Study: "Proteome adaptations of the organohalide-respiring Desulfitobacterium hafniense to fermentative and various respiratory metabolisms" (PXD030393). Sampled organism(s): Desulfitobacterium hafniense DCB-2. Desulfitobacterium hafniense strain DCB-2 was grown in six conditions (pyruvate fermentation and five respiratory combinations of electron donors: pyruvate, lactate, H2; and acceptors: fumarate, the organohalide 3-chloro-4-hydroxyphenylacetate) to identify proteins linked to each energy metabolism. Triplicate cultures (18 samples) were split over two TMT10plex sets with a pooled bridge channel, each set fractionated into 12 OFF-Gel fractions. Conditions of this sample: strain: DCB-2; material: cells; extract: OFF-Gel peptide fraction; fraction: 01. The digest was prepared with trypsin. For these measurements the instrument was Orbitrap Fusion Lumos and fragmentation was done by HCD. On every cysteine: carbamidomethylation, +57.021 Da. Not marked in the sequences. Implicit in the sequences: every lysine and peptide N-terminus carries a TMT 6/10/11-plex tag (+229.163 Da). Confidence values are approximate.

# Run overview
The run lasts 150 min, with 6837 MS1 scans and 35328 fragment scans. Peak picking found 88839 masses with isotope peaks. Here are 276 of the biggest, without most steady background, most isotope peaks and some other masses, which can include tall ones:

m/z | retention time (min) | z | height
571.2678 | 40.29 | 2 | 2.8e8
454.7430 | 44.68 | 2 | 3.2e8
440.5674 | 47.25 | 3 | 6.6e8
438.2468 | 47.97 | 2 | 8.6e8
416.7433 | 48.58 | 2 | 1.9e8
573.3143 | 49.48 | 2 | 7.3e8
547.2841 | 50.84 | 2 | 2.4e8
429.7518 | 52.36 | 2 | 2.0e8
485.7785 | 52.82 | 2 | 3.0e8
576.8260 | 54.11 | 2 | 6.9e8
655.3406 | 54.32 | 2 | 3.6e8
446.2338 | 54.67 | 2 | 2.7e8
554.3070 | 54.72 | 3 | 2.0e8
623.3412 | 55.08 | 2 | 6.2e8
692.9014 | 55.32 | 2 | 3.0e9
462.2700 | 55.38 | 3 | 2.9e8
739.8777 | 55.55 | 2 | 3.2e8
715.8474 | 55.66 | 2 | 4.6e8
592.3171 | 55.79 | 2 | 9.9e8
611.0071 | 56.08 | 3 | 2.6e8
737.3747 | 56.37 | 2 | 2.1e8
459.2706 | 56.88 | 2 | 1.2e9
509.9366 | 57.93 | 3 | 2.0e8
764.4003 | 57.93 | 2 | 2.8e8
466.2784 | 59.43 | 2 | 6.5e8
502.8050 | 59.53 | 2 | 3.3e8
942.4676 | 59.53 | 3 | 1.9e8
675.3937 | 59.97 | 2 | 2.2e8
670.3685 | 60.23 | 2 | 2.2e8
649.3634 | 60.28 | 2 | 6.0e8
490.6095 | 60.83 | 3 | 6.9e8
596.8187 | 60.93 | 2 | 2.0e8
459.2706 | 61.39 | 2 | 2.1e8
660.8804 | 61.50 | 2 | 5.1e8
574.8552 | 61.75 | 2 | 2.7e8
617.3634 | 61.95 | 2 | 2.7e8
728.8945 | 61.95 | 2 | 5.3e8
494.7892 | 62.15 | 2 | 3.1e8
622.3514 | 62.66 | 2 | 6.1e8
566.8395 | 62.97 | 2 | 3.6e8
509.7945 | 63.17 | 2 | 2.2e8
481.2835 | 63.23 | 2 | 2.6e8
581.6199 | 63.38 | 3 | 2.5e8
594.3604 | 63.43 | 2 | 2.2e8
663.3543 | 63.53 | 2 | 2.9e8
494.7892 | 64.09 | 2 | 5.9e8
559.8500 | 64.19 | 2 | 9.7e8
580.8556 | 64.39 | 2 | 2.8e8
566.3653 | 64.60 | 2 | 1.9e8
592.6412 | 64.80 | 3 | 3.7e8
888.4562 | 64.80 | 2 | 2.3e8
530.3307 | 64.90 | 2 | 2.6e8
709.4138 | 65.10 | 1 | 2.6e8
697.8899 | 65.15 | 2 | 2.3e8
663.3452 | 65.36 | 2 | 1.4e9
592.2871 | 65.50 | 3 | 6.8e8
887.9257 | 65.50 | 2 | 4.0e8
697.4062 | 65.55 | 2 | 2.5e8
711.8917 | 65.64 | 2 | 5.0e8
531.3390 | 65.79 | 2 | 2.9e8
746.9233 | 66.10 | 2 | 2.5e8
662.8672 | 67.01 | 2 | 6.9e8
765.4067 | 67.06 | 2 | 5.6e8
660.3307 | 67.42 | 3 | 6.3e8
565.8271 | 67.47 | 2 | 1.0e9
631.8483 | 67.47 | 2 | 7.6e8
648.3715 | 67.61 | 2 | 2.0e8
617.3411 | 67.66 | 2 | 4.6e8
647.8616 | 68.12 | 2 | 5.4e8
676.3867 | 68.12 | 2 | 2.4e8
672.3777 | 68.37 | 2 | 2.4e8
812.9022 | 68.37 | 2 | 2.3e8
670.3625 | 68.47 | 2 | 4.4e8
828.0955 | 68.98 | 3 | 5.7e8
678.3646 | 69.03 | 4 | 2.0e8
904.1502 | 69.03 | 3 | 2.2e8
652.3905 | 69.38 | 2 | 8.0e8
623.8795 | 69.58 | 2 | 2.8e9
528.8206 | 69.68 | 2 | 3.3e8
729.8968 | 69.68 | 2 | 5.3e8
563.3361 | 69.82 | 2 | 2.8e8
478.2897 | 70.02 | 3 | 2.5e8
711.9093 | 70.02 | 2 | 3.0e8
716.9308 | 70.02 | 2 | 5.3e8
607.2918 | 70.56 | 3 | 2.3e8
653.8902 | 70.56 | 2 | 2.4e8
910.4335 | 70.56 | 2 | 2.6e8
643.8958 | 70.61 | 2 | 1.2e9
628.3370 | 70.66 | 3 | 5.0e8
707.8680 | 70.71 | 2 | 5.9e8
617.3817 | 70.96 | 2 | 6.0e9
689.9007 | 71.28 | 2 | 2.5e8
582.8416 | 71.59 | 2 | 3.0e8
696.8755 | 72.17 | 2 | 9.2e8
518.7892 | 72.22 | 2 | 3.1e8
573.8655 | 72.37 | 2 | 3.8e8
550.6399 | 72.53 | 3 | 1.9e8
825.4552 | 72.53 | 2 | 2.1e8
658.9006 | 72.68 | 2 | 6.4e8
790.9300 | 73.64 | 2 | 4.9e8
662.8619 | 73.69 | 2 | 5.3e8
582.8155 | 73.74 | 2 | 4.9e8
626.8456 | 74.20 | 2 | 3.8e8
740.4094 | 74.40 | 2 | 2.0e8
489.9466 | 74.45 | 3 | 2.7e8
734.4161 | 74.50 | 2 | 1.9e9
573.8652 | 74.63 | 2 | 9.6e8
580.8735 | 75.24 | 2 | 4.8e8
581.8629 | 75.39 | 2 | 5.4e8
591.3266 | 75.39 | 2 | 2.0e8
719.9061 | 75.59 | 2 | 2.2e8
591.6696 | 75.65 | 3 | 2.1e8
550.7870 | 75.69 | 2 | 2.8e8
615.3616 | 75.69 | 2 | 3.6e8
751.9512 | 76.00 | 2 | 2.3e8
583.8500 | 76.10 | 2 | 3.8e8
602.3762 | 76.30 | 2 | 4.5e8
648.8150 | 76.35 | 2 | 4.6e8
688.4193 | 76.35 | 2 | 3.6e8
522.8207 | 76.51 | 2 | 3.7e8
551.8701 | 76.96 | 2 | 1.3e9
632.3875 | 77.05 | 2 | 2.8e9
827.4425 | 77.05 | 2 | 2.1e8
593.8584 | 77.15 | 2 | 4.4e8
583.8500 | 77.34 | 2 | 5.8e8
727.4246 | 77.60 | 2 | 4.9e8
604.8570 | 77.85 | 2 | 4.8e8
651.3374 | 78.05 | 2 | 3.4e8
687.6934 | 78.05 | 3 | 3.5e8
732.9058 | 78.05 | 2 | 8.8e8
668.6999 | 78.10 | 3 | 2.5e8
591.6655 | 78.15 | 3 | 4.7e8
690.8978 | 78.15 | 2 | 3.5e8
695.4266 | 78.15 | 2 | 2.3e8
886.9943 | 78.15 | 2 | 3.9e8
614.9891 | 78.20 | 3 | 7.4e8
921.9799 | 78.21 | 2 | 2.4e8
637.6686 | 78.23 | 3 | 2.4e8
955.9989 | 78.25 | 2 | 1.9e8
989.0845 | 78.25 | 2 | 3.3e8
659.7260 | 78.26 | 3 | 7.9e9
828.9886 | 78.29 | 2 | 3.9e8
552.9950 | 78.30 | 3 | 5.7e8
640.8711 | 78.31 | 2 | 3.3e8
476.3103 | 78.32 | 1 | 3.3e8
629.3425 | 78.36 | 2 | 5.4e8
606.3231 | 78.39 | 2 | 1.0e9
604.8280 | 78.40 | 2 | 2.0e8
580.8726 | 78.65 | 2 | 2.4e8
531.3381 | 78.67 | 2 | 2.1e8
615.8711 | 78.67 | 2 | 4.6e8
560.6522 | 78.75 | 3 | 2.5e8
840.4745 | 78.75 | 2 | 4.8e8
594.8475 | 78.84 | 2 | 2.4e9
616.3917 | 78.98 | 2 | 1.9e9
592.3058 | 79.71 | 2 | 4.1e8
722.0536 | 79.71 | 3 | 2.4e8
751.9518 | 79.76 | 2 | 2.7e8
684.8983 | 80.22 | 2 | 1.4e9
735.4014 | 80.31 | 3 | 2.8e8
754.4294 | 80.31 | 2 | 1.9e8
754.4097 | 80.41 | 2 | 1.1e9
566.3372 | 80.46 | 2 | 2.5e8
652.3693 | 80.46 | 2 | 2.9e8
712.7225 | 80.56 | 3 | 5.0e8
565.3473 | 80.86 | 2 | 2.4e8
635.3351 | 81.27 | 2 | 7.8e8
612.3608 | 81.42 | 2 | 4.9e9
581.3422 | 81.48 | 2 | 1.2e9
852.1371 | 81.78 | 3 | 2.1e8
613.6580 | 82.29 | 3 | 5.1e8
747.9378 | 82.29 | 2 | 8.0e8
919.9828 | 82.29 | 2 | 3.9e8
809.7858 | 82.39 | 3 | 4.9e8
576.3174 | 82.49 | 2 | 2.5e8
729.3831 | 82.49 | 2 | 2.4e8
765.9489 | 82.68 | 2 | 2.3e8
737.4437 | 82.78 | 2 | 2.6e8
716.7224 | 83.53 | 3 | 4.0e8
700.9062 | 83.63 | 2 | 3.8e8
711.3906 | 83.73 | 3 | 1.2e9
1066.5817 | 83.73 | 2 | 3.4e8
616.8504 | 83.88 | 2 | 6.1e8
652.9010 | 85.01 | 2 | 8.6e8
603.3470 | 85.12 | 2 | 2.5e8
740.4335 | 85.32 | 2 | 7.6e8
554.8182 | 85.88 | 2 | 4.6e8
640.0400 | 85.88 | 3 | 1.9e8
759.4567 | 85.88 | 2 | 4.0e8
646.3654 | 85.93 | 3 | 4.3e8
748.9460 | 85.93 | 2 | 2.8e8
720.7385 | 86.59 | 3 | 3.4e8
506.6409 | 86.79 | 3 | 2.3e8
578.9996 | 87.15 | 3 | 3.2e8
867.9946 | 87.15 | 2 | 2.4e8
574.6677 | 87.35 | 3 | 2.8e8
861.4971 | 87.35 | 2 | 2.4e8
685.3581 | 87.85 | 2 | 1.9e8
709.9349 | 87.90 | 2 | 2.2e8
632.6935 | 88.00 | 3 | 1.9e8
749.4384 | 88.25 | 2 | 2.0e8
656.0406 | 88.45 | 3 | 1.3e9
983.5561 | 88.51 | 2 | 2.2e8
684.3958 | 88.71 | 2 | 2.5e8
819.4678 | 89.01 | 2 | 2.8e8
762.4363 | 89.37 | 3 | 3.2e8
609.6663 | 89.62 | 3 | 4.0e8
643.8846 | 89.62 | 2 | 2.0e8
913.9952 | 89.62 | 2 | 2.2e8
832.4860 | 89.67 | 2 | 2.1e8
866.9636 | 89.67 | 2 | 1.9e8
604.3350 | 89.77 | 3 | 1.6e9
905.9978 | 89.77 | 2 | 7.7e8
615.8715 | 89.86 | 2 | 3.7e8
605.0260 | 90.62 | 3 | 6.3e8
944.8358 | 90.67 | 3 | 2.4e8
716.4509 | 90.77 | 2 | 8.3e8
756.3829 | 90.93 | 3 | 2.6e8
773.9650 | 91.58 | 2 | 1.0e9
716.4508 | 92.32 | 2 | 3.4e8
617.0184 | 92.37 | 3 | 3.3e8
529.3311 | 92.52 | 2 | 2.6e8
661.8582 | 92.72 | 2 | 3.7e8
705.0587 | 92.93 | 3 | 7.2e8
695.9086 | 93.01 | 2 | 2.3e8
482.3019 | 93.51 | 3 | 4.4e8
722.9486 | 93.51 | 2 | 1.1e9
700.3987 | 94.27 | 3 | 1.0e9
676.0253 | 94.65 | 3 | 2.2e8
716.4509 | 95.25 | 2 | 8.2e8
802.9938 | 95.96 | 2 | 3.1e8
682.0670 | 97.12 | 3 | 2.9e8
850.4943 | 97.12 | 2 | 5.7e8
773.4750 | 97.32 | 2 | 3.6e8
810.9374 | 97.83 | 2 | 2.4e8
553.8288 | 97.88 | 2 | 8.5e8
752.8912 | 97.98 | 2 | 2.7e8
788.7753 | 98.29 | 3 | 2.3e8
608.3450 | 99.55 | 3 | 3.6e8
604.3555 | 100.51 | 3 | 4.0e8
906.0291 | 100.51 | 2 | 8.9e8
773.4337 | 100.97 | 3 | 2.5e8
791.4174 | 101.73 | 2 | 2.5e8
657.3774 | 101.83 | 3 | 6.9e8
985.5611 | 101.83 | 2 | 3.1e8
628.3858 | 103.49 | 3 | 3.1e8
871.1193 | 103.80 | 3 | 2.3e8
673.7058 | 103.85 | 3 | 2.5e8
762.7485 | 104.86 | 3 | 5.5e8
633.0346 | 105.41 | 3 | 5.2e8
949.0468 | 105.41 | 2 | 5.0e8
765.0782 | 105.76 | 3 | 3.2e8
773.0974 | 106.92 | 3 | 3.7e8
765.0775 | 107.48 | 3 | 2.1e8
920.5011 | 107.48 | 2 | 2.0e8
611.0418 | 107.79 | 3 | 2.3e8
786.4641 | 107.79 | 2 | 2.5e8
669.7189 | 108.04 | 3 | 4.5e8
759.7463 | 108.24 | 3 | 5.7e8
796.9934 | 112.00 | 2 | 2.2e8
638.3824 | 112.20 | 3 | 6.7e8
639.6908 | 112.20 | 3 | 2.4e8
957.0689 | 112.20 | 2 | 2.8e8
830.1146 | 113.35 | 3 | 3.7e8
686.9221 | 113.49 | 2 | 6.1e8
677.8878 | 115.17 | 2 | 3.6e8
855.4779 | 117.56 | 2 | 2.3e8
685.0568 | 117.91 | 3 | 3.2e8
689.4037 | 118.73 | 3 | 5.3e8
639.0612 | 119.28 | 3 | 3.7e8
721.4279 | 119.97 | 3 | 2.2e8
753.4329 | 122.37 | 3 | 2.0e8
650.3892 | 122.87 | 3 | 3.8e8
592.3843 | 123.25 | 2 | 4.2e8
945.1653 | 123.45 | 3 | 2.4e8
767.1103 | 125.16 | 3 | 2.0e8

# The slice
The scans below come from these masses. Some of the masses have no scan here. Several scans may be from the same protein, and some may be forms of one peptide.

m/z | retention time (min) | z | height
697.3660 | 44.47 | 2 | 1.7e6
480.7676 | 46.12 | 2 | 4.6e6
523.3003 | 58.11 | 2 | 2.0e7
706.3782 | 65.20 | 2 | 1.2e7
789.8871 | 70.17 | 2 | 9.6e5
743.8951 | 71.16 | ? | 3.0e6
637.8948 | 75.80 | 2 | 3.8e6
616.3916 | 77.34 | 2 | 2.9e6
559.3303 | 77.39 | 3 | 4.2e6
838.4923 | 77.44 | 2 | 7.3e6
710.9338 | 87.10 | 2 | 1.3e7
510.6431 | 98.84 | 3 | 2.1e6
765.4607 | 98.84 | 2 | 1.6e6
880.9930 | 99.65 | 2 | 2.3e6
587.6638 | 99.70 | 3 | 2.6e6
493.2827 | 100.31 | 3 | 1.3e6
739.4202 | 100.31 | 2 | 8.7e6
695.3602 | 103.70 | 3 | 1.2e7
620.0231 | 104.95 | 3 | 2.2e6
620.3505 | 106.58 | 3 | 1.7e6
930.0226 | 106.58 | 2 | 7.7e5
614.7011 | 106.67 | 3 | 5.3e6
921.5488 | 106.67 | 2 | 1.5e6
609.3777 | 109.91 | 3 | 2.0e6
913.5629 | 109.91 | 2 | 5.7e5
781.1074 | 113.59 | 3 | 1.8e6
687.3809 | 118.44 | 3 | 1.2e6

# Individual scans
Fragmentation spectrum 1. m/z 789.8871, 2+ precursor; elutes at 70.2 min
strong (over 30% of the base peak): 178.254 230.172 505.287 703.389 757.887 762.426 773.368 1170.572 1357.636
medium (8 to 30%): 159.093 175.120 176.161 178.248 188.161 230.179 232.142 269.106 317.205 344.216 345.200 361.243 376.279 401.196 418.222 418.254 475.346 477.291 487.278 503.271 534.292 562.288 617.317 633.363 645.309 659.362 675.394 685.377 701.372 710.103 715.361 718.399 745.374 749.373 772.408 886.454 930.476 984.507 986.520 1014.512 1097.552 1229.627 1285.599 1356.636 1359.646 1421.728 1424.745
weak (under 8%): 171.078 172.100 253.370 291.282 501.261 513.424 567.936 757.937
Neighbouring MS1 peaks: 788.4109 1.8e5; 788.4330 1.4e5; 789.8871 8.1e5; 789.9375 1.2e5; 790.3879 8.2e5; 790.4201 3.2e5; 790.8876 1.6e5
Ranked matches:
1) DGENQLQM[Oxidation]WGR [very high]
Source protein: Allantoinase (allB, B8G120)
Fragment ions:
159.09,immonium W
175.12,y1+
230.17,tag ion
232.14,y2+
317.21,a1+
345.20,b1+
401.20,y3-NH3+
418.22,y3+
501.26,y4-CH4SO+
503.27,a3+
617.32,a4+
645.31,b4+
745.37,a5+
757.89,precursor-CH4SO++
773.37,b5+
886.45,b6+
984.51,y8-CH4SO+
986.52,a7+
1014.51,b7+
1097.55,b8-CH4SO+
1170.57,y10-CH4SO+

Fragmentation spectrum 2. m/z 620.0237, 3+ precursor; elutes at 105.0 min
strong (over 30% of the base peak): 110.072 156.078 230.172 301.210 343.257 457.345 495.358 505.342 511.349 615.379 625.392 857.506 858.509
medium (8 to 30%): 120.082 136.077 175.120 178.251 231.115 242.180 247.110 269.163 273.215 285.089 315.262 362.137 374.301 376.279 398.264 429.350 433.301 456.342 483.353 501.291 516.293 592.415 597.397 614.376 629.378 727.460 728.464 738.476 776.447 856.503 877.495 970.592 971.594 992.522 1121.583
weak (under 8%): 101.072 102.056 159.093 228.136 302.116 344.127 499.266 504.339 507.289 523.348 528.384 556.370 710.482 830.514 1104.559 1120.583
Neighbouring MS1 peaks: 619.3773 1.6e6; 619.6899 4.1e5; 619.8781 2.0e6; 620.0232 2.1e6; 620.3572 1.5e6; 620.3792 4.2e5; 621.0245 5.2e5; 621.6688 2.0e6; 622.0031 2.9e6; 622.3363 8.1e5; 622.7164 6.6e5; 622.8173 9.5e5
Ranked matches:
1) APINLQDTFLNQVR [very high]
Source protein: RNA-binding protein Hfq (hfq, B8FWE3)
Fragment ions:
101.07,immonium Q
120.08,immonium F
175.12,y1+
230.17,tag ion
273.22,a1+
301.21,b1+
398.26,b2+
483.35,a3+
499.27,y4-NH3+
511.35,b3+
516.29,y4+
597.40,a4+
625.39,b4+
629.38,y5+
710.48,a5+
738.48,b5+
776.45,y6+
877.50,y7+
992.52,y8+
1120.58,y9+
1121.58,y9+ isotope

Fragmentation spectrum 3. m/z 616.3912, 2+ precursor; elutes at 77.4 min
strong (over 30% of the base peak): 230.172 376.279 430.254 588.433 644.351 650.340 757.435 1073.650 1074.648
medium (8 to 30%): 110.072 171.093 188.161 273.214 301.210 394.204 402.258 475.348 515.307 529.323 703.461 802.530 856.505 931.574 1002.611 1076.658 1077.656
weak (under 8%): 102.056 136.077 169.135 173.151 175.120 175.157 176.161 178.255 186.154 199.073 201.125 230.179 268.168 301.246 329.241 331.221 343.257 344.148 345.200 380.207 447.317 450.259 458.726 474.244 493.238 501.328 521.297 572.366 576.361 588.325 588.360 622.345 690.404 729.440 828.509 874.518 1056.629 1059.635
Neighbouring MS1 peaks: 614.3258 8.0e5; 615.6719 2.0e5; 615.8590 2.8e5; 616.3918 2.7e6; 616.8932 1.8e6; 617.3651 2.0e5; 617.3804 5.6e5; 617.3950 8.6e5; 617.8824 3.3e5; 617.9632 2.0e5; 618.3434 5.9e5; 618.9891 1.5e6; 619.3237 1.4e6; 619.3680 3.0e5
Ranked matches:
1) AEVDIVK [very high]
Source protein: MazG-like family (Dhaf_4933, B8G0J1)
Fragment ions:
102.06,immonium E
230.17,tag ion
273.21,a1+
301.21,b1+
344.15,internal EVD
376.28,y1+
402.26,a2+
430.25,b2+
475.35,y2+
501.33,a3+
529.32,b3+
588.43,y3+
644.35,b4+
703.46,y4+
729.44,a5+
757.44,b5+
802.53,y5+
828.51,a6+
856.51,b6+
931.57,y6+

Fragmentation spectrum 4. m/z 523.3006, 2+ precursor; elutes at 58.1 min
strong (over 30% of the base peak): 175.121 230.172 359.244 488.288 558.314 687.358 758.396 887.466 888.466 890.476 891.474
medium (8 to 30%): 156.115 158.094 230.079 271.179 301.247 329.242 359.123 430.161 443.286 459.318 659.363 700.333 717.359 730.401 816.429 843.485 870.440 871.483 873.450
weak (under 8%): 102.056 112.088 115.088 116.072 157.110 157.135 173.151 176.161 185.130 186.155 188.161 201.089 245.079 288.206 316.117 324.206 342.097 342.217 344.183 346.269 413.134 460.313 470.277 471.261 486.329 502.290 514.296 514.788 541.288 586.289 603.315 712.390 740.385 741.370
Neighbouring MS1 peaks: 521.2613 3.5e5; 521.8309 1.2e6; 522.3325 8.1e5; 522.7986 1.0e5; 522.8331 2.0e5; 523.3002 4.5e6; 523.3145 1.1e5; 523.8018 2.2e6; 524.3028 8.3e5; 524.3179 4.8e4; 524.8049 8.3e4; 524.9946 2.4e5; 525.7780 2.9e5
Ranked matches:
1) VNDEALR [very high]
Source protein: DNA topoisomerase 3 (topB, B8FZ29)
Fragment ions:
102.06,immonium E
112.09,immonium R-NH3
157.11,y1-H2O+
157.14,internal AL-CO
158.09,y1-NH3+
175.12,y1+
185.13,internal AL
201.09,internal EA
230.08,internal ND
230.17,tag ion
245.08,internal DE
271.18,y2-NH3+
288.21,y2+
301.25,a1+
316.12,internal DEA
329.24,b1+
342.22,y3-NH3+
359.12,internal NDE
359.24,y3+
430.16,internal NDEA
443.29,b2+
470.28,y4-H2O+
471.26,y4-NH3+
488.29,y4+
514.30,precursor-H2O++
514.79,precursor-NH3++
541.29,b3-NH3+
558.31,b3+
586.29,y5-NH3+
603.32,y5+
659.36,a4+
687.36,b4+
700.33,y6-NH3+
717.36,y6+
730.40,a5+
740.39,b5-H2O+
741.37,b5-NH3+
758.40,b5+
843.49,a6+
871.48,b6+

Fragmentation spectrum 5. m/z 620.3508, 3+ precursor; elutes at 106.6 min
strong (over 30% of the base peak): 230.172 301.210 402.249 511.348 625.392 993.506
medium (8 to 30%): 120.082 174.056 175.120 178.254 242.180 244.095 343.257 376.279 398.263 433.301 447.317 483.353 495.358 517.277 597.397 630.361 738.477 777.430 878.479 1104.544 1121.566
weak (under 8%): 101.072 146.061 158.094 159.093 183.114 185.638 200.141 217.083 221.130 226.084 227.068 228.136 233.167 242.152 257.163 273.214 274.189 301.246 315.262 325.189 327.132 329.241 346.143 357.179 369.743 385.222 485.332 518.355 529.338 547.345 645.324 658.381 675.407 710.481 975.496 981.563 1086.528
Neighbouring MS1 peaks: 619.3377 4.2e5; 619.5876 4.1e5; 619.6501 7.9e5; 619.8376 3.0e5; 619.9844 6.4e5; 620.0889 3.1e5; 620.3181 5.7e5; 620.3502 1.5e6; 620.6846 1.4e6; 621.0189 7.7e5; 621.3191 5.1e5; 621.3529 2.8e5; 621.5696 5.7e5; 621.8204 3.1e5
Relative to scan 2, this peptide measures about 0.98 Da heavier. The peaks in common include scan 2's b1+, b2+, b3+, b4+, b5+ and y1+. Moved by the same mass: that scan's y4+ to 517.28, y5+ to 630.36, y6+ to 777.43, y7+ to 878.48, y8+ to 993.51.
Ranked matches:
1) APINLQDTFLN[Deamidated]QVR [very high]
Source protein: RNA-binding protein Hfq (hfq, B8FWE3)
Fragment ions:
101.07,immonium Q
120.08,immonium F
158.09,y1-NH3+
175.12,y1+
200.14,internal IN-CO
217.08,internal DT
228.14,internal IN
230.17,tag ion
242.15,internal LQ
244.10,internal QD
257.16,y2-NH3+
273.21,a1+
274.19,y2+
301.21,b1+
325.19,internal PIN
357.18,internal LQD
385.22,y3-NH3+
398.26,b2+
402.25,y3+
483.35,a3+
511.35,b3+
517.28,y4+
597.40,a4+
625.39,b4+
630.36,y5+
710.48,a5+
738.48,b5+
777.43,y6+
878.48,y7+
975.50,y8-H2O+
981.56,b7+
993.51,y8+
1104.54,y9-NH3+
1121.57,y9+

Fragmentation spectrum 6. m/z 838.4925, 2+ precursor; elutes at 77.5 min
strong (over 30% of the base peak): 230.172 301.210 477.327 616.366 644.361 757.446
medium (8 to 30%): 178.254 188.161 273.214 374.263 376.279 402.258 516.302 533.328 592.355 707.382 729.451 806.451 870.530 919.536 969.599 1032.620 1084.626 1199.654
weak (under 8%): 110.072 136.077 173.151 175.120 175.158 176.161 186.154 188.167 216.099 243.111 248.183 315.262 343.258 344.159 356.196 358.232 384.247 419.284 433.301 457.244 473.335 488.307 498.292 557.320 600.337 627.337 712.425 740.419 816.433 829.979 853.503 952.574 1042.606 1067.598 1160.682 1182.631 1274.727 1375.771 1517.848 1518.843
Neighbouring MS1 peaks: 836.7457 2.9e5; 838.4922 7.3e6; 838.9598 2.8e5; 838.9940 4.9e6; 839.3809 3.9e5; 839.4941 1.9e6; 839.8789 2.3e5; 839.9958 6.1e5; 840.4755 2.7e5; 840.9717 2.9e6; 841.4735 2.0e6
Ranked matches:
1) ATNQILVDDTK [very high]
Source protein: Flagellar hook-associated protein 1 (flgK, B8FTW0)
Fragment ions:
216.10,internal TN
230.17,tag ion
243.11,internal NQ
273.21,a1+
301.21,b1+
344.16,internal TNQ
356.20,internal NQI
374.26,a2+
376.28,y1+
384.25,b2-H2O+
402.26,b2+
457.24,internal TNQI
477.33,y2+
488.31,a3+
498.29,b3-H2O+
516.30,b3+
592.36,y3+
616.37,a4+
627.34,b4-NH3+
644.36,b4+
707.38,y4+
729.45,a5+
740.42,b5-NH3+
757.45,b5+
806.45,y5+
829.98,precursor-NH3++
853.50,b6-NH3+
870.53,b6+
919.54,y6+
952.57,b7-NH3+
969.60,b7+
1032.62,y7+
1067.60,b8-NH3+
1084.63,b8+
1160.68,y8+
1182.63,b9-NH3+
1199.65,b9+
1274.73,y9+
1375.77,y10+

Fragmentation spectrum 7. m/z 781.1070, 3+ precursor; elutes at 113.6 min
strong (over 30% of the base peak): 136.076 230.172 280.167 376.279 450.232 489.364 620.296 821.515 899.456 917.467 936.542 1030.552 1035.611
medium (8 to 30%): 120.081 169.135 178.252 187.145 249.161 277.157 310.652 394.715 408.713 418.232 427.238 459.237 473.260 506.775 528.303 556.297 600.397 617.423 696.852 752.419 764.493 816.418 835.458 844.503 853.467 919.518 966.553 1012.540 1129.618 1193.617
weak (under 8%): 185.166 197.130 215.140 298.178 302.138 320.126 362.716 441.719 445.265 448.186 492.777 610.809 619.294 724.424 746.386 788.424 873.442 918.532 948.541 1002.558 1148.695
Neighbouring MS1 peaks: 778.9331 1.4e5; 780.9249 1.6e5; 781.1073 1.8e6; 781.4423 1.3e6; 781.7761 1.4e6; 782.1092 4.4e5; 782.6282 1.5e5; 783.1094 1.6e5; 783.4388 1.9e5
Ranked matches:
1) ENM[Oxidation]PVTIYLVN[Deamidated]GFQLK [very high]
Source protein: RNA-binding protein Hfq (hfq, B8FWE3)
Fragment ions:
120.08,immonium F
136.08,immonium Y
169.14,internal PV-CO
187.15,internal TI-CO
197.13,internal PV
215.14,internal TI
230.17,tag ion
249.16,internal IY-CO
277.16,internal IY
280.17,internal PVT-H2O
298.18,internal PVT
320.13,internal N[Deamidated]GF
376.28,y1+
445.27,a2+
448.19,internal N[Deamidated]GFQ
473.26,b2+
489.36,y2+
556.30,b3-CH4SO+
600.40,y3-NH3+
617.42,y3+
620.30,b3+
752.42,b5-CH4SO+
764.49,y4+
788.42,a5+
816.42,b5+
821.52,y5+
853.47,b6-CH4SO+
899.46,b6-H2O+
917.47,b6+
919.52,y6-NH3+
936.54,y6+
966.55,b7-CH4SO+
1002.56,a7+
1012.54,b7-H2O+
1030.55,b7+
1035.61,y7+
1129.62,b8-CH4SO+
1148.70,y8+
1193.62,b8+

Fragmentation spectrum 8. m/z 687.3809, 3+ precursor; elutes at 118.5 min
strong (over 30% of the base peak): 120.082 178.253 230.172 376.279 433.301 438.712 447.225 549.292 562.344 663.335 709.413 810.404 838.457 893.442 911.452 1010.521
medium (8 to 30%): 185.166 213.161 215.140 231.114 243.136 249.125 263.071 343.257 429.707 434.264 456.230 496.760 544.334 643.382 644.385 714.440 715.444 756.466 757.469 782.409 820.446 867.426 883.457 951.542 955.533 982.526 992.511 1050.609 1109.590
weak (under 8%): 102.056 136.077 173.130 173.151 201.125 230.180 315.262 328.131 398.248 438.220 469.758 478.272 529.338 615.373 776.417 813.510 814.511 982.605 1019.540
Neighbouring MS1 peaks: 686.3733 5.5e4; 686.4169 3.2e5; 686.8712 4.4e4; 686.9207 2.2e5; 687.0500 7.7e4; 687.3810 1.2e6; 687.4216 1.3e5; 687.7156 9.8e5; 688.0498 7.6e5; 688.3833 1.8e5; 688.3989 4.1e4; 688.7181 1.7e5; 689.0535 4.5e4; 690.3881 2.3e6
Ranked matches:
1) GFDNFTVVIEFEGK [very high]
Source protein: RNA-binding protein Hfq (hfq, B8FWE3)
Fragment ions:
102.06,immonium E
120.08,immonium F
173.13,internal TV-CO
185.17,internal VI-CO
201.13,internal TV
213.16,internal VI
215.14,internal IE-CO
230.17,tag ion
231.11,internal FT-H2O
243.14,internal IE
249.13,internal FT
376.28,y1+
433.30,y2+
434.26,b2+
544.33,y3-H2O+
549.29,b3+
562.34,y3+
663.34,b4+
709.41,y4+
782.41,a5+
810.40,b5+
820.45,y5-H2O+
838.46,y5+
883.46,a6+
893.44,b6-H2O+
911.45,b6+
951.54,y6+
982.53,a7+
992.51,b7-H2O+
1010.52,b7+
1050.61,y7+
1109.59,b8+

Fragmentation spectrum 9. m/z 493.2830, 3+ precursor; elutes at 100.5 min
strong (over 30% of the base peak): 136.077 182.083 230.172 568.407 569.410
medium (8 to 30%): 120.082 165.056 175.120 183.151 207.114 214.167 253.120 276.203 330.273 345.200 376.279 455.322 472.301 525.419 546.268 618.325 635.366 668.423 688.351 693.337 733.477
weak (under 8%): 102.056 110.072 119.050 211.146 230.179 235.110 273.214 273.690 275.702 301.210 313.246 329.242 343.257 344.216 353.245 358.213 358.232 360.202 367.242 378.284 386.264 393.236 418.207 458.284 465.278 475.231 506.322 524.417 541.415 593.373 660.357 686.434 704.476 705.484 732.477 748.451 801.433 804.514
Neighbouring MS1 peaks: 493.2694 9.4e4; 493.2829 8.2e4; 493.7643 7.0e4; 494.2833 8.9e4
Ranked matches:
1) IELTVFADNAR [high]
Source protein: GCN5-related N-acetyltransferase (Dhaf_1377, B8G2B5)
Fragment ions:
102.06,immonium E
120.08,immonium F
175.12,y1+
230.17,tag ion
343.26,b1+
360.20,y3+
472.30,b2+
475.23,y4+
546.27,y5+
668.42,b4-H2O+
686.43,b4+
693.34,y6+

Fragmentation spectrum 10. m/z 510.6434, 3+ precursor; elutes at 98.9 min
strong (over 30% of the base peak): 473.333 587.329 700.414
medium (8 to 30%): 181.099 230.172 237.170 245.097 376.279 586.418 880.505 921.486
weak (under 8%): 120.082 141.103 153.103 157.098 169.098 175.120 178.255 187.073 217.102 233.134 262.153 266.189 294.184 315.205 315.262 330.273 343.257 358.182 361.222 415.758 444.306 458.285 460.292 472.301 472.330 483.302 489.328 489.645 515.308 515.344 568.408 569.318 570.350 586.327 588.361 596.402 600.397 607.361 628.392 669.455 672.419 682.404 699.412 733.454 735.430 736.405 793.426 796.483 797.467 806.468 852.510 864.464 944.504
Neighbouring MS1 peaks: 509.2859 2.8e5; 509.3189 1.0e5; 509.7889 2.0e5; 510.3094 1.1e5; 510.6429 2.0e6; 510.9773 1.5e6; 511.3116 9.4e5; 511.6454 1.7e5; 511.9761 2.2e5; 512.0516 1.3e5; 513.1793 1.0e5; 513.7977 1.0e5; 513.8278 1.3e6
Ranked matches:
1) LEDLPM[Oxidation]LPK [very high]
Source protein: DNA topoisomerase 3 (topB, B8FZ29)
Fragment ions:
217.10,internal PM[Oxidation]-CO
230.17,tag ion
237.17,y2++
245.10,internal PM[Oxidation]
315.21,y6+++
315.26,a1+
343.26,b1+
358.18,internal LPM[Oxidation]
376.28,y1+
415.76,y5++
444.31,a2+
472.30,b2+
473.33,y2+
568.41,y3-H2O+
569.32,b3-H2O+
586.42,y3+
587.33,b3+
669.46,y4-CH4SO+
672.42,a4+
682.40,b4-H2O+
700.41,b4+
733.45,y4+
797.47,b5+
880.51,b6-CH4SO+
944.50,b6+

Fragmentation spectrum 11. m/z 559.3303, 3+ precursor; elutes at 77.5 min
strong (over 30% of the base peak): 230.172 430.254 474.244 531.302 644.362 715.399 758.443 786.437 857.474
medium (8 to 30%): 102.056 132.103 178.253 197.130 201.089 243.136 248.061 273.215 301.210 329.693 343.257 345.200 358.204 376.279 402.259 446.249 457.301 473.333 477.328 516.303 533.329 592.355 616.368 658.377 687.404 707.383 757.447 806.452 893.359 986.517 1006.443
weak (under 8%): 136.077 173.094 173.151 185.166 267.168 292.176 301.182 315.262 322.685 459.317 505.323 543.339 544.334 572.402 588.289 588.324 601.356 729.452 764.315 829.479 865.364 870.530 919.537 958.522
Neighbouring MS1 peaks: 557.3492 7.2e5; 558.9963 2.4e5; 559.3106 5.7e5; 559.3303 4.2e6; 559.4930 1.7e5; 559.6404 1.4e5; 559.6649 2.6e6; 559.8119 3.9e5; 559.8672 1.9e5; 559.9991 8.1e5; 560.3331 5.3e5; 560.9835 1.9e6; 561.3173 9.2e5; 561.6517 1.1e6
Same neutral mass as scan 6, in a different charge state and at about the same time. Shared peaks include scan 6's b5+, b6+, y1+, y2+, y3+, y4+, y5+ and y6+.
Ranked matches:
1) ATNQILVDDTK [very high]
Source protein: Flagellar hook-associated protein 1 (flgK, B8FTW0)
Fragment ions:
230.17,tag ion
273.22,a1+
301.21,b1+
376.28,y1+
402.26,b2+
459.32,y2-H2O+
477.33,y2+
516.30,b3+
592.36,y3+
616.37,a4+
644.36,b4+
707.38,y4+
729.45,a5+
757.45,b5+
806.45,y5+
870.53,b6+
919.54,y6+

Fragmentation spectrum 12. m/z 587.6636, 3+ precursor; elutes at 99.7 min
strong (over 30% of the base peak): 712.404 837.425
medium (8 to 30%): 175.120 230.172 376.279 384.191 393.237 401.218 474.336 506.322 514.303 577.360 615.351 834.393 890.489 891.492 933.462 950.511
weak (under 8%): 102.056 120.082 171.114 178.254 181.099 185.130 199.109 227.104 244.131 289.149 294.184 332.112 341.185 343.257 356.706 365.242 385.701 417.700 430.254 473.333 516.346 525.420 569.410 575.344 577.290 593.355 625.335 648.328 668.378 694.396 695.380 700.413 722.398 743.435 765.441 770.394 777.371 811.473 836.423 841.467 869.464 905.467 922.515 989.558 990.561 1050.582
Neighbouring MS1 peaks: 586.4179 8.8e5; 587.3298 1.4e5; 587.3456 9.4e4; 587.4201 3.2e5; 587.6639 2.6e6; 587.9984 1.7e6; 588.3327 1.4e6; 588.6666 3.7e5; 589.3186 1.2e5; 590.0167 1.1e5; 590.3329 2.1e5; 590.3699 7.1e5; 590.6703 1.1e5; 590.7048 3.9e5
Ranked matches:
1) YLSEDIVPTLPER [very high]
Source protein: DNA topoisomerase 3 (topB, B8FZ29)
Fragment ions:
102.06,immonium E
171.11,internal PT-CO
175.12,y1+
181.10,internal PT-H2O
199.11,internal PT
227.10,internal PE
230.17,tag ion
332.11,internal SED
356.71,y6++
365.24,a1+
384.19,y3-NH3+
393.24,b1+
401.22,y3+
506.32,b2+
514.30,y4+
575.34,b3-H2O+
593.36,b3+
615.35,y5+
694.40,y6-H2O+
695.38,y6-NH3+
712.40,y6+
722.40,b4+
811.47,y7+
837.43,b5+
922.52,a6+
950.51,b6+

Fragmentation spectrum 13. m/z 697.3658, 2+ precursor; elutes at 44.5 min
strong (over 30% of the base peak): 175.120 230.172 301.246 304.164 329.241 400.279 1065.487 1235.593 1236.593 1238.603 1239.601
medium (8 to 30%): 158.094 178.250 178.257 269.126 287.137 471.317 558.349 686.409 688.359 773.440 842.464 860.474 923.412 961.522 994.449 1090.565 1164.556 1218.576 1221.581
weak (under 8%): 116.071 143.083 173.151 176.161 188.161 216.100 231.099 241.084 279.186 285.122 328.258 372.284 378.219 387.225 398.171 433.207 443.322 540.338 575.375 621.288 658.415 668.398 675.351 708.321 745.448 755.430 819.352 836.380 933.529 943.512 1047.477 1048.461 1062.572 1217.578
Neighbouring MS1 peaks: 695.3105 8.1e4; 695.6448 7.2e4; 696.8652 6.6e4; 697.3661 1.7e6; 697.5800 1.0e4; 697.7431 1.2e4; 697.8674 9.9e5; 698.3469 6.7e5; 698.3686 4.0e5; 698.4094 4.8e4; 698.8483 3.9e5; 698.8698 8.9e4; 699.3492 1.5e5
Ranked matches:
1) VAASQSSTEER [very high]
Source protein: RNA-binding protein Hfq (hfq, B8FWE3)
Fragment ions:
143.08,internal AA
158.09,y1-NH3+
175.12,y1+
216.10,internal SQ
230.17,tag ion
231.10,internal TE
287.14,y2-NH3+
301.25,a1+
304.16,y2+
329.24,b1+
372.28,a2+
400.28,b2+
433.21,y3+
443.32,a3+
471.32,b3+
540.34,b4-H2O+
558.35,b4+
621.29,y5+
658.42,a5+
668.40,b5-H2O+
686.41,b5+
688.36,precursor-H2O++
708.32,y6+
745.45,a6+
755.43,b6-H2O+
773.44,b6+
819.35,y7-NH3+
836.38,y7+
842.46,b7-H2O+
860.47,b7+
923.41,y8+
933.53,a8+
943.51,b8-H2O+
961.52,b8+
994.45,y9+
1047.48,y10-H2O+
1048.46,y10-NH3+
1062.57,a9+
1065.49,y10+
1090.57,b9+

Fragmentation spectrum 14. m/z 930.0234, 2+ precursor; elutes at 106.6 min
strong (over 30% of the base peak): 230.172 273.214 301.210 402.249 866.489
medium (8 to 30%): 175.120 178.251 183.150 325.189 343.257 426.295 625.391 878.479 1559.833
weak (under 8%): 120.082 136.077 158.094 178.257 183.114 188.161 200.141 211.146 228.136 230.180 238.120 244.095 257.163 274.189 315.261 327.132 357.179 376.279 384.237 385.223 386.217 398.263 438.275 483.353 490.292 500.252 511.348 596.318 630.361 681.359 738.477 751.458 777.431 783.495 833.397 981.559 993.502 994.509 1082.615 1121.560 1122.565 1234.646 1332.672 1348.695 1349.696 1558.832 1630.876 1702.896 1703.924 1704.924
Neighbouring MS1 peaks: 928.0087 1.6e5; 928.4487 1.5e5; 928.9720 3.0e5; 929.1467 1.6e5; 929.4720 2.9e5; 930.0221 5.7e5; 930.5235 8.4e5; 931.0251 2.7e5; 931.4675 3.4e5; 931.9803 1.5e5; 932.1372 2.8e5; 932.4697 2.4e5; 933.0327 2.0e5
The same neutral mass as scan 5, at another charge and at about the same time. The peaks in common include scan 5's y1+, y2+, y3+, y5+, y6+, y7+, y8+ and y9+.
Ranked matches:
1) APINLQDTFLN[Deamidated]QVR [very high]
Source protein: RNA-binding protein Hfq (hfq, B8FWE3)
Fragment ions:
120.08,immonium F
158.09,y1-NH3+
175.12,y1+
230.17,tag ion
257.16,y2-NH3+
273.21,a1+
274.19,y2+
301.21,b1+
325.19,internal PIN
357.18,internal LQD
384.24,y3-H2O+
385.22,y3-NH3+
398.26,b2+
402.25,y3+
438.28,internal PINL
483.35,a3+
500.25,y4-NH3+
511.35,b3+
625.39,b4+
630.36,y5+
681.36,internal PINLQD
738.48,b5+
777.43,y6+
878.48,y7+
981.56,b7+
993.50,y8+
1082.62,b8+
1121.56,y9+
1122.57,y9+ isotope
1234.65,y10+
1348.70,y11+
1558.83,y13+

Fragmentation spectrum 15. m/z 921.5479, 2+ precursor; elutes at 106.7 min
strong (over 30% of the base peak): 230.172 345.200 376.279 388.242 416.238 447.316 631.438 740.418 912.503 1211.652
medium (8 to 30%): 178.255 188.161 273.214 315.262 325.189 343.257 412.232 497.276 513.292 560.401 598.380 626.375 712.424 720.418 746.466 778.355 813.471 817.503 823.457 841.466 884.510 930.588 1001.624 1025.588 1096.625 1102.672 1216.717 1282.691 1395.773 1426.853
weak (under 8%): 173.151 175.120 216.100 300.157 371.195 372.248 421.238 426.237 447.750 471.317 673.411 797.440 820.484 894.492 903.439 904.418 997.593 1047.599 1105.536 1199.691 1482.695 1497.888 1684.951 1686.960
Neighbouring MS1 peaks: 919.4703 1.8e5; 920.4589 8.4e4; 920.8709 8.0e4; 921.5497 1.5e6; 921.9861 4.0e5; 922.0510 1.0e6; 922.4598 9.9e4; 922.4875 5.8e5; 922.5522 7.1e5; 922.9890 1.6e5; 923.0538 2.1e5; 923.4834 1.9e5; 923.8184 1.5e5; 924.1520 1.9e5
Ranked matches:
1) DAPLNTALADALAK [very high]
Source protein: DNA topoisomerase 3 (topB, B8FZ29)
Fragment ions:
216.10,internal NT
230.17,tag ion
300.16,internal LAD
325.19,internal PLN
345.20,b1+
371.20,internal ALAD
376.28,y1+
388.24,a2+
416.24,b2+
426.24,internal PLNT
447.32,y2+
497.28,internal PLNTA
513.29,b3+
560.40,y3+
598.38,a4+
626.38,b4+
631.44,y4+
712.42,a5+
740.42,b5+
746.47,y5+
813.47,a6+
817.50,y6+
823.46,b6-H2O+
841.47,b6+
884.51,a7+
894.49,b7-H2O+
912.50,b7+
930.59,y7+
997.59,a8+
1001.62,y8+
1025.59,b8+
1096.63,b9+
1102.67,y9+
1199.69,y10-NH3+
1211.65,b10+
1216.72,y10+
1282.69,b11+
1395.77,b12+
1426.85,y12+
1497.89,y13+

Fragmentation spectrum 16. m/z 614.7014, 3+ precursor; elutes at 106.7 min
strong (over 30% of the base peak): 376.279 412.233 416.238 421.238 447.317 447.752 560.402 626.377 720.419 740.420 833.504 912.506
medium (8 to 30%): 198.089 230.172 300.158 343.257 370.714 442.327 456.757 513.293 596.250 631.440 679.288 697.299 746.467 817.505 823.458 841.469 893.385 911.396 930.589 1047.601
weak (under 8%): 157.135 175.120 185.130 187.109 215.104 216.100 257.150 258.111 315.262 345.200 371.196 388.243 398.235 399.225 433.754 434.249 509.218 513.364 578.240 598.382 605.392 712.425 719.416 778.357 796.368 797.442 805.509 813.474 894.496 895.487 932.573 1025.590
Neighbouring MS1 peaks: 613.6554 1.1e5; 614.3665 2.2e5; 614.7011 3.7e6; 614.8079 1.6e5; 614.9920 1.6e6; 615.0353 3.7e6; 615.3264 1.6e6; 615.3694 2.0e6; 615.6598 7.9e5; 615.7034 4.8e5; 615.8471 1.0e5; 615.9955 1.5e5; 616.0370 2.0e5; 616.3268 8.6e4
The same neutral mass as scan 15, at another charge and at about the same time. The peaks in common include that scan's b8+, y1+, y2+, y3+, y4+, y5+, y6+ and y7+.
Ranked matches:
1) DAPLNTALADALAK [very high]
Source protein: DNA topoisomerase 3 (topB, B8FZ29)
Fragment ions:
157.14,internal AL-CO
185.13,internal AL
198.09,internal NT-H2O
216.10,internal NT
230.17,tag ion
258.11,internal ADA
300.16,internal LAD
345.20,b1+
371.20,internal ALAD
376.28,y1+
388.24,a2+
416.24,b2+
447.32,y2+
513.29,b3+
560.40,y3+
598.38,a4+
626.38,b4+
631.44,y4+
712.43,a5+
740.42,b5+
746.47,y5+
813.47,a6+
817.51,y6+
823.46,b6-H2O+
841.47,b6+
894.50,b7-H2O+
895.49,b7-NH3+
912.51,b7+
930.59,y7+
1025.59,b8+

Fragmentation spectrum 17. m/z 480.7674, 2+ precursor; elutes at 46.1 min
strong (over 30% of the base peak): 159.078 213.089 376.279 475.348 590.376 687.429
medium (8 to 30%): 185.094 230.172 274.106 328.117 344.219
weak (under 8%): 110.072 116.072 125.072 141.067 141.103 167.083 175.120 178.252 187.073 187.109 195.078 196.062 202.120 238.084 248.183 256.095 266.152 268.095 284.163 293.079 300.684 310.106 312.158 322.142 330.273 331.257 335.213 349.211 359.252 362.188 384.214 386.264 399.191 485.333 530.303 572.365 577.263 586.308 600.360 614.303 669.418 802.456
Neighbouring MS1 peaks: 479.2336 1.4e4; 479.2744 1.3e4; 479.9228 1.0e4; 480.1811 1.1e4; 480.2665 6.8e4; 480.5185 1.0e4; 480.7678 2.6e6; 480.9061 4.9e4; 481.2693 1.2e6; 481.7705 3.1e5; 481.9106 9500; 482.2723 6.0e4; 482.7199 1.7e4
Ranked matches: no confident match

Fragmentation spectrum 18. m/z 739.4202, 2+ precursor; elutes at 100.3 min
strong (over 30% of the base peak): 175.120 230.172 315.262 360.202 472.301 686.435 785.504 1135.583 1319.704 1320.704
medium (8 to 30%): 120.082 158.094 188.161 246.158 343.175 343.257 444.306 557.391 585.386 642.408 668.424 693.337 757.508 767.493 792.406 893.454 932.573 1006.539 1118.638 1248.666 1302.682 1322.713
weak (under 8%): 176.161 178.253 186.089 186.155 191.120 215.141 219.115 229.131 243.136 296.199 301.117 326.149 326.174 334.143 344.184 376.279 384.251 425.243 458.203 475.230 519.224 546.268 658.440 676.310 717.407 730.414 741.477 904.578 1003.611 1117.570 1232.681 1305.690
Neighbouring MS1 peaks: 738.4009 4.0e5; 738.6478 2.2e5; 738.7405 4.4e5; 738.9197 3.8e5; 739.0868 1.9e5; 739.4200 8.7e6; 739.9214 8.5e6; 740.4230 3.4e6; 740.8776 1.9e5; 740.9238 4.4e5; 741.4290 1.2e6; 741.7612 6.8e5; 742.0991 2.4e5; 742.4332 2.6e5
The same neutral mass as scan 9, at another charge and at about the same time. Shared peaks include that scan's b1+, b2+, b4+, y1+, y3+, y4+, y5+ and y6+.
Ranked matches:
1) IELTVFADNAR [very high]
Source protein: GCN5-related N-acetyltransferase (Dhaf_1377, B8G2B5)
Fragment ions:
120.08,immonium F
158.09,y1-NH3+
175.12,y1+
186.09,internal NA
191.12,internal FA-CO
215.14,internal LT
219.12,internal FA
229.13,y2-NH3+
230.17,tag ion
243.14,internal EL
246.16,y2+
301.12,internal ADN
315.26,a1+
326.17,internal ELT-H2O
334.14,internal FAD
343.18,y3-NH3+
343.26,b1+
344.18,internal ELT
360.20,y3+
444.31,a2+
458.20,y4-NH3+
472.30,b2+
475.23,y4+
546.27,y5+
557.39,a3+
585.39,b3+
658.44,a4+
668.42,b4-H2O+
676.31,y6-NH3+
686.44,b4+
693.34,y6+
730.41,precursor-H2O++
757.51,a5+
767.49,b5-H2O+
785.50,b5+
792.41,y7+
893.45,y8+
904.58,a6+
932.57,b6+
1003.61,b7+
1006.54,y9+
1117.57,y10-H2O+
1118.64,b8+
1135.58,y10+
1232.68,b9+

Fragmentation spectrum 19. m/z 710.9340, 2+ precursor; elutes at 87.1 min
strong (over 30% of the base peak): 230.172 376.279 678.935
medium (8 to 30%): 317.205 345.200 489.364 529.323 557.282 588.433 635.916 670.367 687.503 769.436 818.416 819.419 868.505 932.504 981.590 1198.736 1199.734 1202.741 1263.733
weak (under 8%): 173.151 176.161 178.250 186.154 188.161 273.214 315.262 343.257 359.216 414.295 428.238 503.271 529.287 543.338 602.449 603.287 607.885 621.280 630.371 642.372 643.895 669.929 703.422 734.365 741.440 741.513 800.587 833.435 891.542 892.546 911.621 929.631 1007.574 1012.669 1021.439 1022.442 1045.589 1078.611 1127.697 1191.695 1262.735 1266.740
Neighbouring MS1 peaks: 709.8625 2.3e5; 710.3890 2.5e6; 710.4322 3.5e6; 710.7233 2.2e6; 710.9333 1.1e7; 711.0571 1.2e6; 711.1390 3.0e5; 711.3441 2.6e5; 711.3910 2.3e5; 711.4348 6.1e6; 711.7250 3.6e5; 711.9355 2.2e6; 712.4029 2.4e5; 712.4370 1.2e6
Ranked matches:
1) DM[Oxidation]ELVVIK [very high]
Source protein: DNA topoisomerase 3 (topB, B8FZ29)
Fragment ions:
230.17,tag ion
317.21,a1+
345.20,b1+
376.28,y1+
428.24,b2-CH4SO+
489.36,y2+
557.28,b3-CH4SO+
588.43,y3+
621.28,b3+
670.37,b4-CH4SO+
678.94,precursor-CH4SO++
687.50,y4+
734.37,b4+
769.44,b5-CH4SO+
800.59,y5+
833.44,b5+
868.51,b6-CH4SO+
911.62,y6-H2O+
929.63,y6+
932.50,b6+
981.59,b7-CH4SO+
1012.67,y7-CH4SO+
1045.59,b7+

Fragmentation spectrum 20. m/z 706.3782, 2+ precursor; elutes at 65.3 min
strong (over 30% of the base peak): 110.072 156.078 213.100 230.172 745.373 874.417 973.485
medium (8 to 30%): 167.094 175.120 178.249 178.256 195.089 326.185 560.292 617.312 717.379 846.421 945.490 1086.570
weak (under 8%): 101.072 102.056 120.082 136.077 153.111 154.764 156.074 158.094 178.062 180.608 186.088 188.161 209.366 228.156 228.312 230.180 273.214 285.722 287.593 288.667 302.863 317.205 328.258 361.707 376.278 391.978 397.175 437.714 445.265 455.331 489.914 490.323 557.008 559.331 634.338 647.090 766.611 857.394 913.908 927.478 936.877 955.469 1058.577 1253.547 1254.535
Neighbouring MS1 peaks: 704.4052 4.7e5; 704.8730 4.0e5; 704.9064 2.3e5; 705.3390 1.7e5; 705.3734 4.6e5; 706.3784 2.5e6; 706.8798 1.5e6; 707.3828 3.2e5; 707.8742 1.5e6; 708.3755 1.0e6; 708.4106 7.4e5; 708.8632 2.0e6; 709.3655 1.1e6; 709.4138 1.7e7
Ranked matches:
1) SQDGQEVIIGH [very high]
Source protein: GCN5-related N-acetyltransferase (Dhaf_1377, B8G2B5)
Fragment ions:
101.07,immonium Q
102.06,immonium E
110.07,immonium H
156.08,y1+
158.09,internal GQ-CO
186.09,internal GQ
195.09,y2-H2O+
213.10,y2+
230.17,tag ion
317.21,b1+
326.19,y3+
445.27,b2+
560.29,b3+
617.31,b4+
717.38,a5+
745.37,b5+
846.42,a6+
857.39,b6-NH3+
874.42,b6+
945.49,a7+
955.47,b7-H2O+
973.49,b7+
1058.58,a8+
1086.57,b8+

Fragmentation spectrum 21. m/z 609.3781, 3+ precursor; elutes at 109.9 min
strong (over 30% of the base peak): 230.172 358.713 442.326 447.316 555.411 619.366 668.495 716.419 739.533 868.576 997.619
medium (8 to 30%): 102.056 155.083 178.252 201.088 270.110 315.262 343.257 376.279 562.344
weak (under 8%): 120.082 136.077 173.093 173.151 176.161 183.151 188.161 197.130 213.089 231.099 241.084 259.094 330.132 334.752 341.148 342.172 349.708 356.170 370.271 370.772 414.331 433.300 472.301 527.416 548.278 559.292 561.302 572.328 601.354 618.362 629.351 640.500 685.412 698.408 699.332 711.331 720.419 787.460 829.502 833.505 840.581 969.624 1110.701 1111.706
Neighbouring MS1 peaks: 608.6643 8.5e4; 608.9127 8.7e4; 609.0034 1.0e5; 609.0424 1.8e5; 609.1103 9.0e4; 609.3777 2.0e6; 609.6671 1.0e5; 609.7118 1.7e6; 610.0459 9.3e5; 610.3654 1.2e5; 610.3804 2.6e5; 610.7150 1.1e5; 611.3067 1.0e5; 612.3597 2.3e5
Ranked matches:
1) IVLIAEEIPGDAK [very high]
Source protein: Allantoinase (allB, B8G120)
Fragment ions:
102.06,immonium E
155.08,internal PG
173.09,internal AE-CO
201.09,internal AE
230.17,tag ion
231.10,internal EE-CO
241.08,internal EE-H2O
259.09,internal EE
270.11,internal PGD
315.26,a1+
330.13,internal AEE
341.15,internal PGDA
343.26,b1+
349.71,y5-H2O++
358.71,y5++
376.28,y1+
414.33,a2+
442.33,b2+
447.32,y2+
527.42,a3+
555.41,b3+
562.34,y3+
601.35,y4-H2O+
619.37,y4+
640.50,a4+
668.50,b4+
698.41,y5-H2O+
716.42,y5+
739.53,b5+
829.50,y6+
840.58,a6+
868.58,b6+
969.62,a7+
997.62,b7+
1110.70,b8+
1111.71,b8+ isotope

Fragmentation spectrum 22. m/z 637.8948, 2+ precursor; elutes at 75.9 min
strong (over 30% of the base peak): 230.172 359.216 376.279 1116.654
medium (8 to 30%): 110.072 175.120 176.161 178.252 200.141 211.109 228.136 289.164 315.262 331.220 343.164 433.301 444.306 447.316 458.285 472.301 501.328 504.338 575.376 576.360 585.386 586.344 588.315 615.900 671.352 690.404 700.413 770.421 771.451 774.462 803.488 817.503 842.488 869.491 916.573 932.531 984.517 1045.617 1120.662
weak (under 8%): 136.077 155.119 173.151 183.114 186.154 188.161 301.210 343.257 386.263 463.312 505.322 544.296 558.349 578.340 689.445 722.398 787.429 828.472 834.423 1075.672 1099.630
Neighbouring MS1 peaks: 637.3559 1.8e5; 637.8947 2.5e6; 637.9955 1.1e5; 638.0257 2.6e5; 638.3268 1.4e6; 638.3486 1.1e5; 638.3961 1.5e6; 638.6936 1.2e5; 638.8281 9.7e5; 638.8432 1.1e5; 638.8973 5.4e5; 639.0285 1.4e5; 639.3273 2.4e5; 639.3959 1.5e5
Ranked matches:
1) EIIDAAGK [very high]
Source protein: Allantoinase (allB, B8G120)
Fragment ions:
230.17,tag ion
331.22,a1+
359.22,b1+
376.28,y1+
433.30,y2+
444.31,a2+
472.30,b2+
504.34,y3+
558.35,y4-NH3+
575.38,y4+
585.39,b3+
690.40,y5+
700.41,b4+
771.45,b5+
803.49,y6+
842.49,b6+
916.57,y7+

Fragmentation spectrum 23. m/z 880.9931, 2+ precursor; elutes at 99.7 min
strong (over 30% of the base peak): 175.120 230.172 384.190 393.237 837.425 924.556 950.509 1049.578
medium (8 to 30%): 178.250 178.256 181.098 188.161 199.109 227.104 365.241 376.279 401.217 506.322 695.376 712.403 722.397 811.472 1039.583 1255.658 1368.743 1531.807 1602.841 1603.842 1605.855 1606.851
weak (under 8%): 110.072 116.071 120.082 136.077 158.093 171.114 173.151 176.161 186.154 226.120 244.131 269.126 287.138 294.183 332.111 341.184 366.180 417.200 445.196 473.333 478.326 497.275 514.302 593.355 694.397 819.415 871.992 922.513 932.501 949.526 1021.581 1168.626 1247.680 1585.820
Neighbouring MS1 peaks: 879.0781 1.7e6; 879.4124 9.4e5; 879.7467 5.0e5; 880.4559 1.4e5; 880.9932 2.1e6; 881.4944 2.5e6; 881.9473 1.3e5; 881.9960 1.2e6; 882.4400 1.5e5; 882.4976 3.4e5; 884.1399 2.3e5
The same neutral mass as scan 12, at another charge and at about the same time. Shared peaks include scan 12's b4+, b5+, b6+, y1+, y3+, y4+, y6+ and y7+.
Ranked matches:
1) YLSEDIVPTLPER [very high]
Source protein: DNA topoisomerase 3 (topB, B8FZ29)
Fragment ions:
136.08,immonium Y
158.09,y1-NH3+
171.11,internal PT-CO
175.12,y1+
181.10,internal PT-H2O
199.11,internal PT
227.10,internal PE
230.17,tag ion
287.14,y2-NH3+
332.11,internal SED
365.24,a1+
384.19,y3-NH3+
393.24,b1+
401.22,y3+
445.20,internal LSED
478.33,a2+
497.28,y4-NH3+
506.32,b2+
514.30,y4+
593.36,b3+
694.40,y6-H2O+
695.38,y6-NH3+
712.40,y6+
722.40,b4+
811.47,y7+
819.42,b5-H2O+
837.43,b5+
871.99,precursor-H2O++
922.51,a6+
924.56,y8+
932.50,b6-H2O+
950.51,b6+
1021.58,y9-H2O+
1039.58,y9+
1049.58,b7+
1168.63,y10+
1247.68,b9+
1255.66,y11+
1368.74,y12+

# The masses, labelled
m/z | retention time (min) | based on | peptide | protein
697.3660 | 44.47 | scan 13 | VAASQSSTEER | hfq
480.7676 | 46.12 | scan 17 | no label | -
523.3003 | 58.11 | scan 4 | VNDEALR | topB
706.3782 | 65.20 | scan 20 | SQDGQEVIIGH | GCN5-related N-acetyltransferase (B8G2B5)
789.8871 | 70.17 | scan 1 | DGENQLQM[Oxidation]WGR | allB
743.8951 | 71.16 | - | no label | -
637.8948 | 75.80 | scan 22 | EIIDAAGK | allB
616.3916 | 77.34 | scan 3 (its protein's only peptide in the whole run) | AEVDIVK | MazG-like family (B8G0J1) (rests on one peptide)
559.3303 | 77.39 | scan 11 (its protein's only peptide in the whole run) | ATNQILVDDTK | flgK (rests on one peptide)
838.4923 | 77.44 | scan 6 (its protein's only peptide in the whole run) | ATNQILVDDTK | flgK (rests on one peptide)
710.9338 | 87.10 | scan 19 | DM[Oxidation]ELVVIK | topB
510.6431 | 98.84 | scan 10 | LEDLPM[Oxidation]LPK | topB
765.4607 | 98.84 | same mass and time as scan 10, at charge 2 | LEDLPM[Oxidation]LPK | topB
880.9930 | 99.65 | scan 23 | YLSEDIVPTLPER | topB
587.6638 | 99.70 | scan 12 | YLSEDIVPTLPER | topB
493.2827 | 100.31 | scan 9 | IELTVFADNAR | GCN5-related N-acetyltransferase (B8G2B5)
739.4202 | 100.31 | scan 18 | IELTVFADNAR | GCN5-related N-acetyltransferase (B8G2B5)
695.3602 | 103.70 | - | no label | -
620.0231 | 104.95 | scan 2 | APINLQDTFLNQVR | hfq
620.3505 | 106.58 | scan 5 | APINLQDTFLN[Deamidated]QVR | hfq
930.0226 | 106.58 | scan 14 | APINLQDTFLN[Deamidated]QVR | hfq
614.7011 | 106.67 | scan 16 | DAPLNTALADALAK | topB
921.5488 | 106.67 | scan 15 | DAPLNTALADALAK | topB
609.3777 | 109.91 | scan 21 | IVLIAEEIPGDAK | allB
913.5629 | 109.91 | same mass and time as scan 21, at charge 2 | IVLIAEEIPGDAK | allB
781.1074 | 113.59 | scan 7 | ENM[Oxidation]PVTIYLVN[Deamidated]GFQLK | hfq
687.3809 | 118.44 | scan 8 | GFDNFTVVIEFEGK | hfq

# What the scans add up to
- Scans 1, 21 and 22: 3 peptides of Allantoinase (allB, B8G120). These scans cover residues 31-51 and 291-301 of its 449 residues.
- Scans 2, 5, 7, 8, 13 and 14: 4 peptides of RNA-binding protein Hfq (hfq, B8FWE3). These scans cover residues 4-17, 19-34, 39-52 and 73-83 of its 83 residues.
- Scans 4, 10, 12, 15, 16, 19 and 23: 5 peptides of DNA topoisomerase 3 (topB, B8FZ29). These scans cover residues 63-79, 317-329, 497-503 and 711-724 of its 729 residues.
- Scans 9, 18 and 20: 2 peptides of GCN5-related N-acetyltransferase (Dhaf_1377, B8G2B5). These scans cover residues 60-70 and 121-131 of its 175 residues.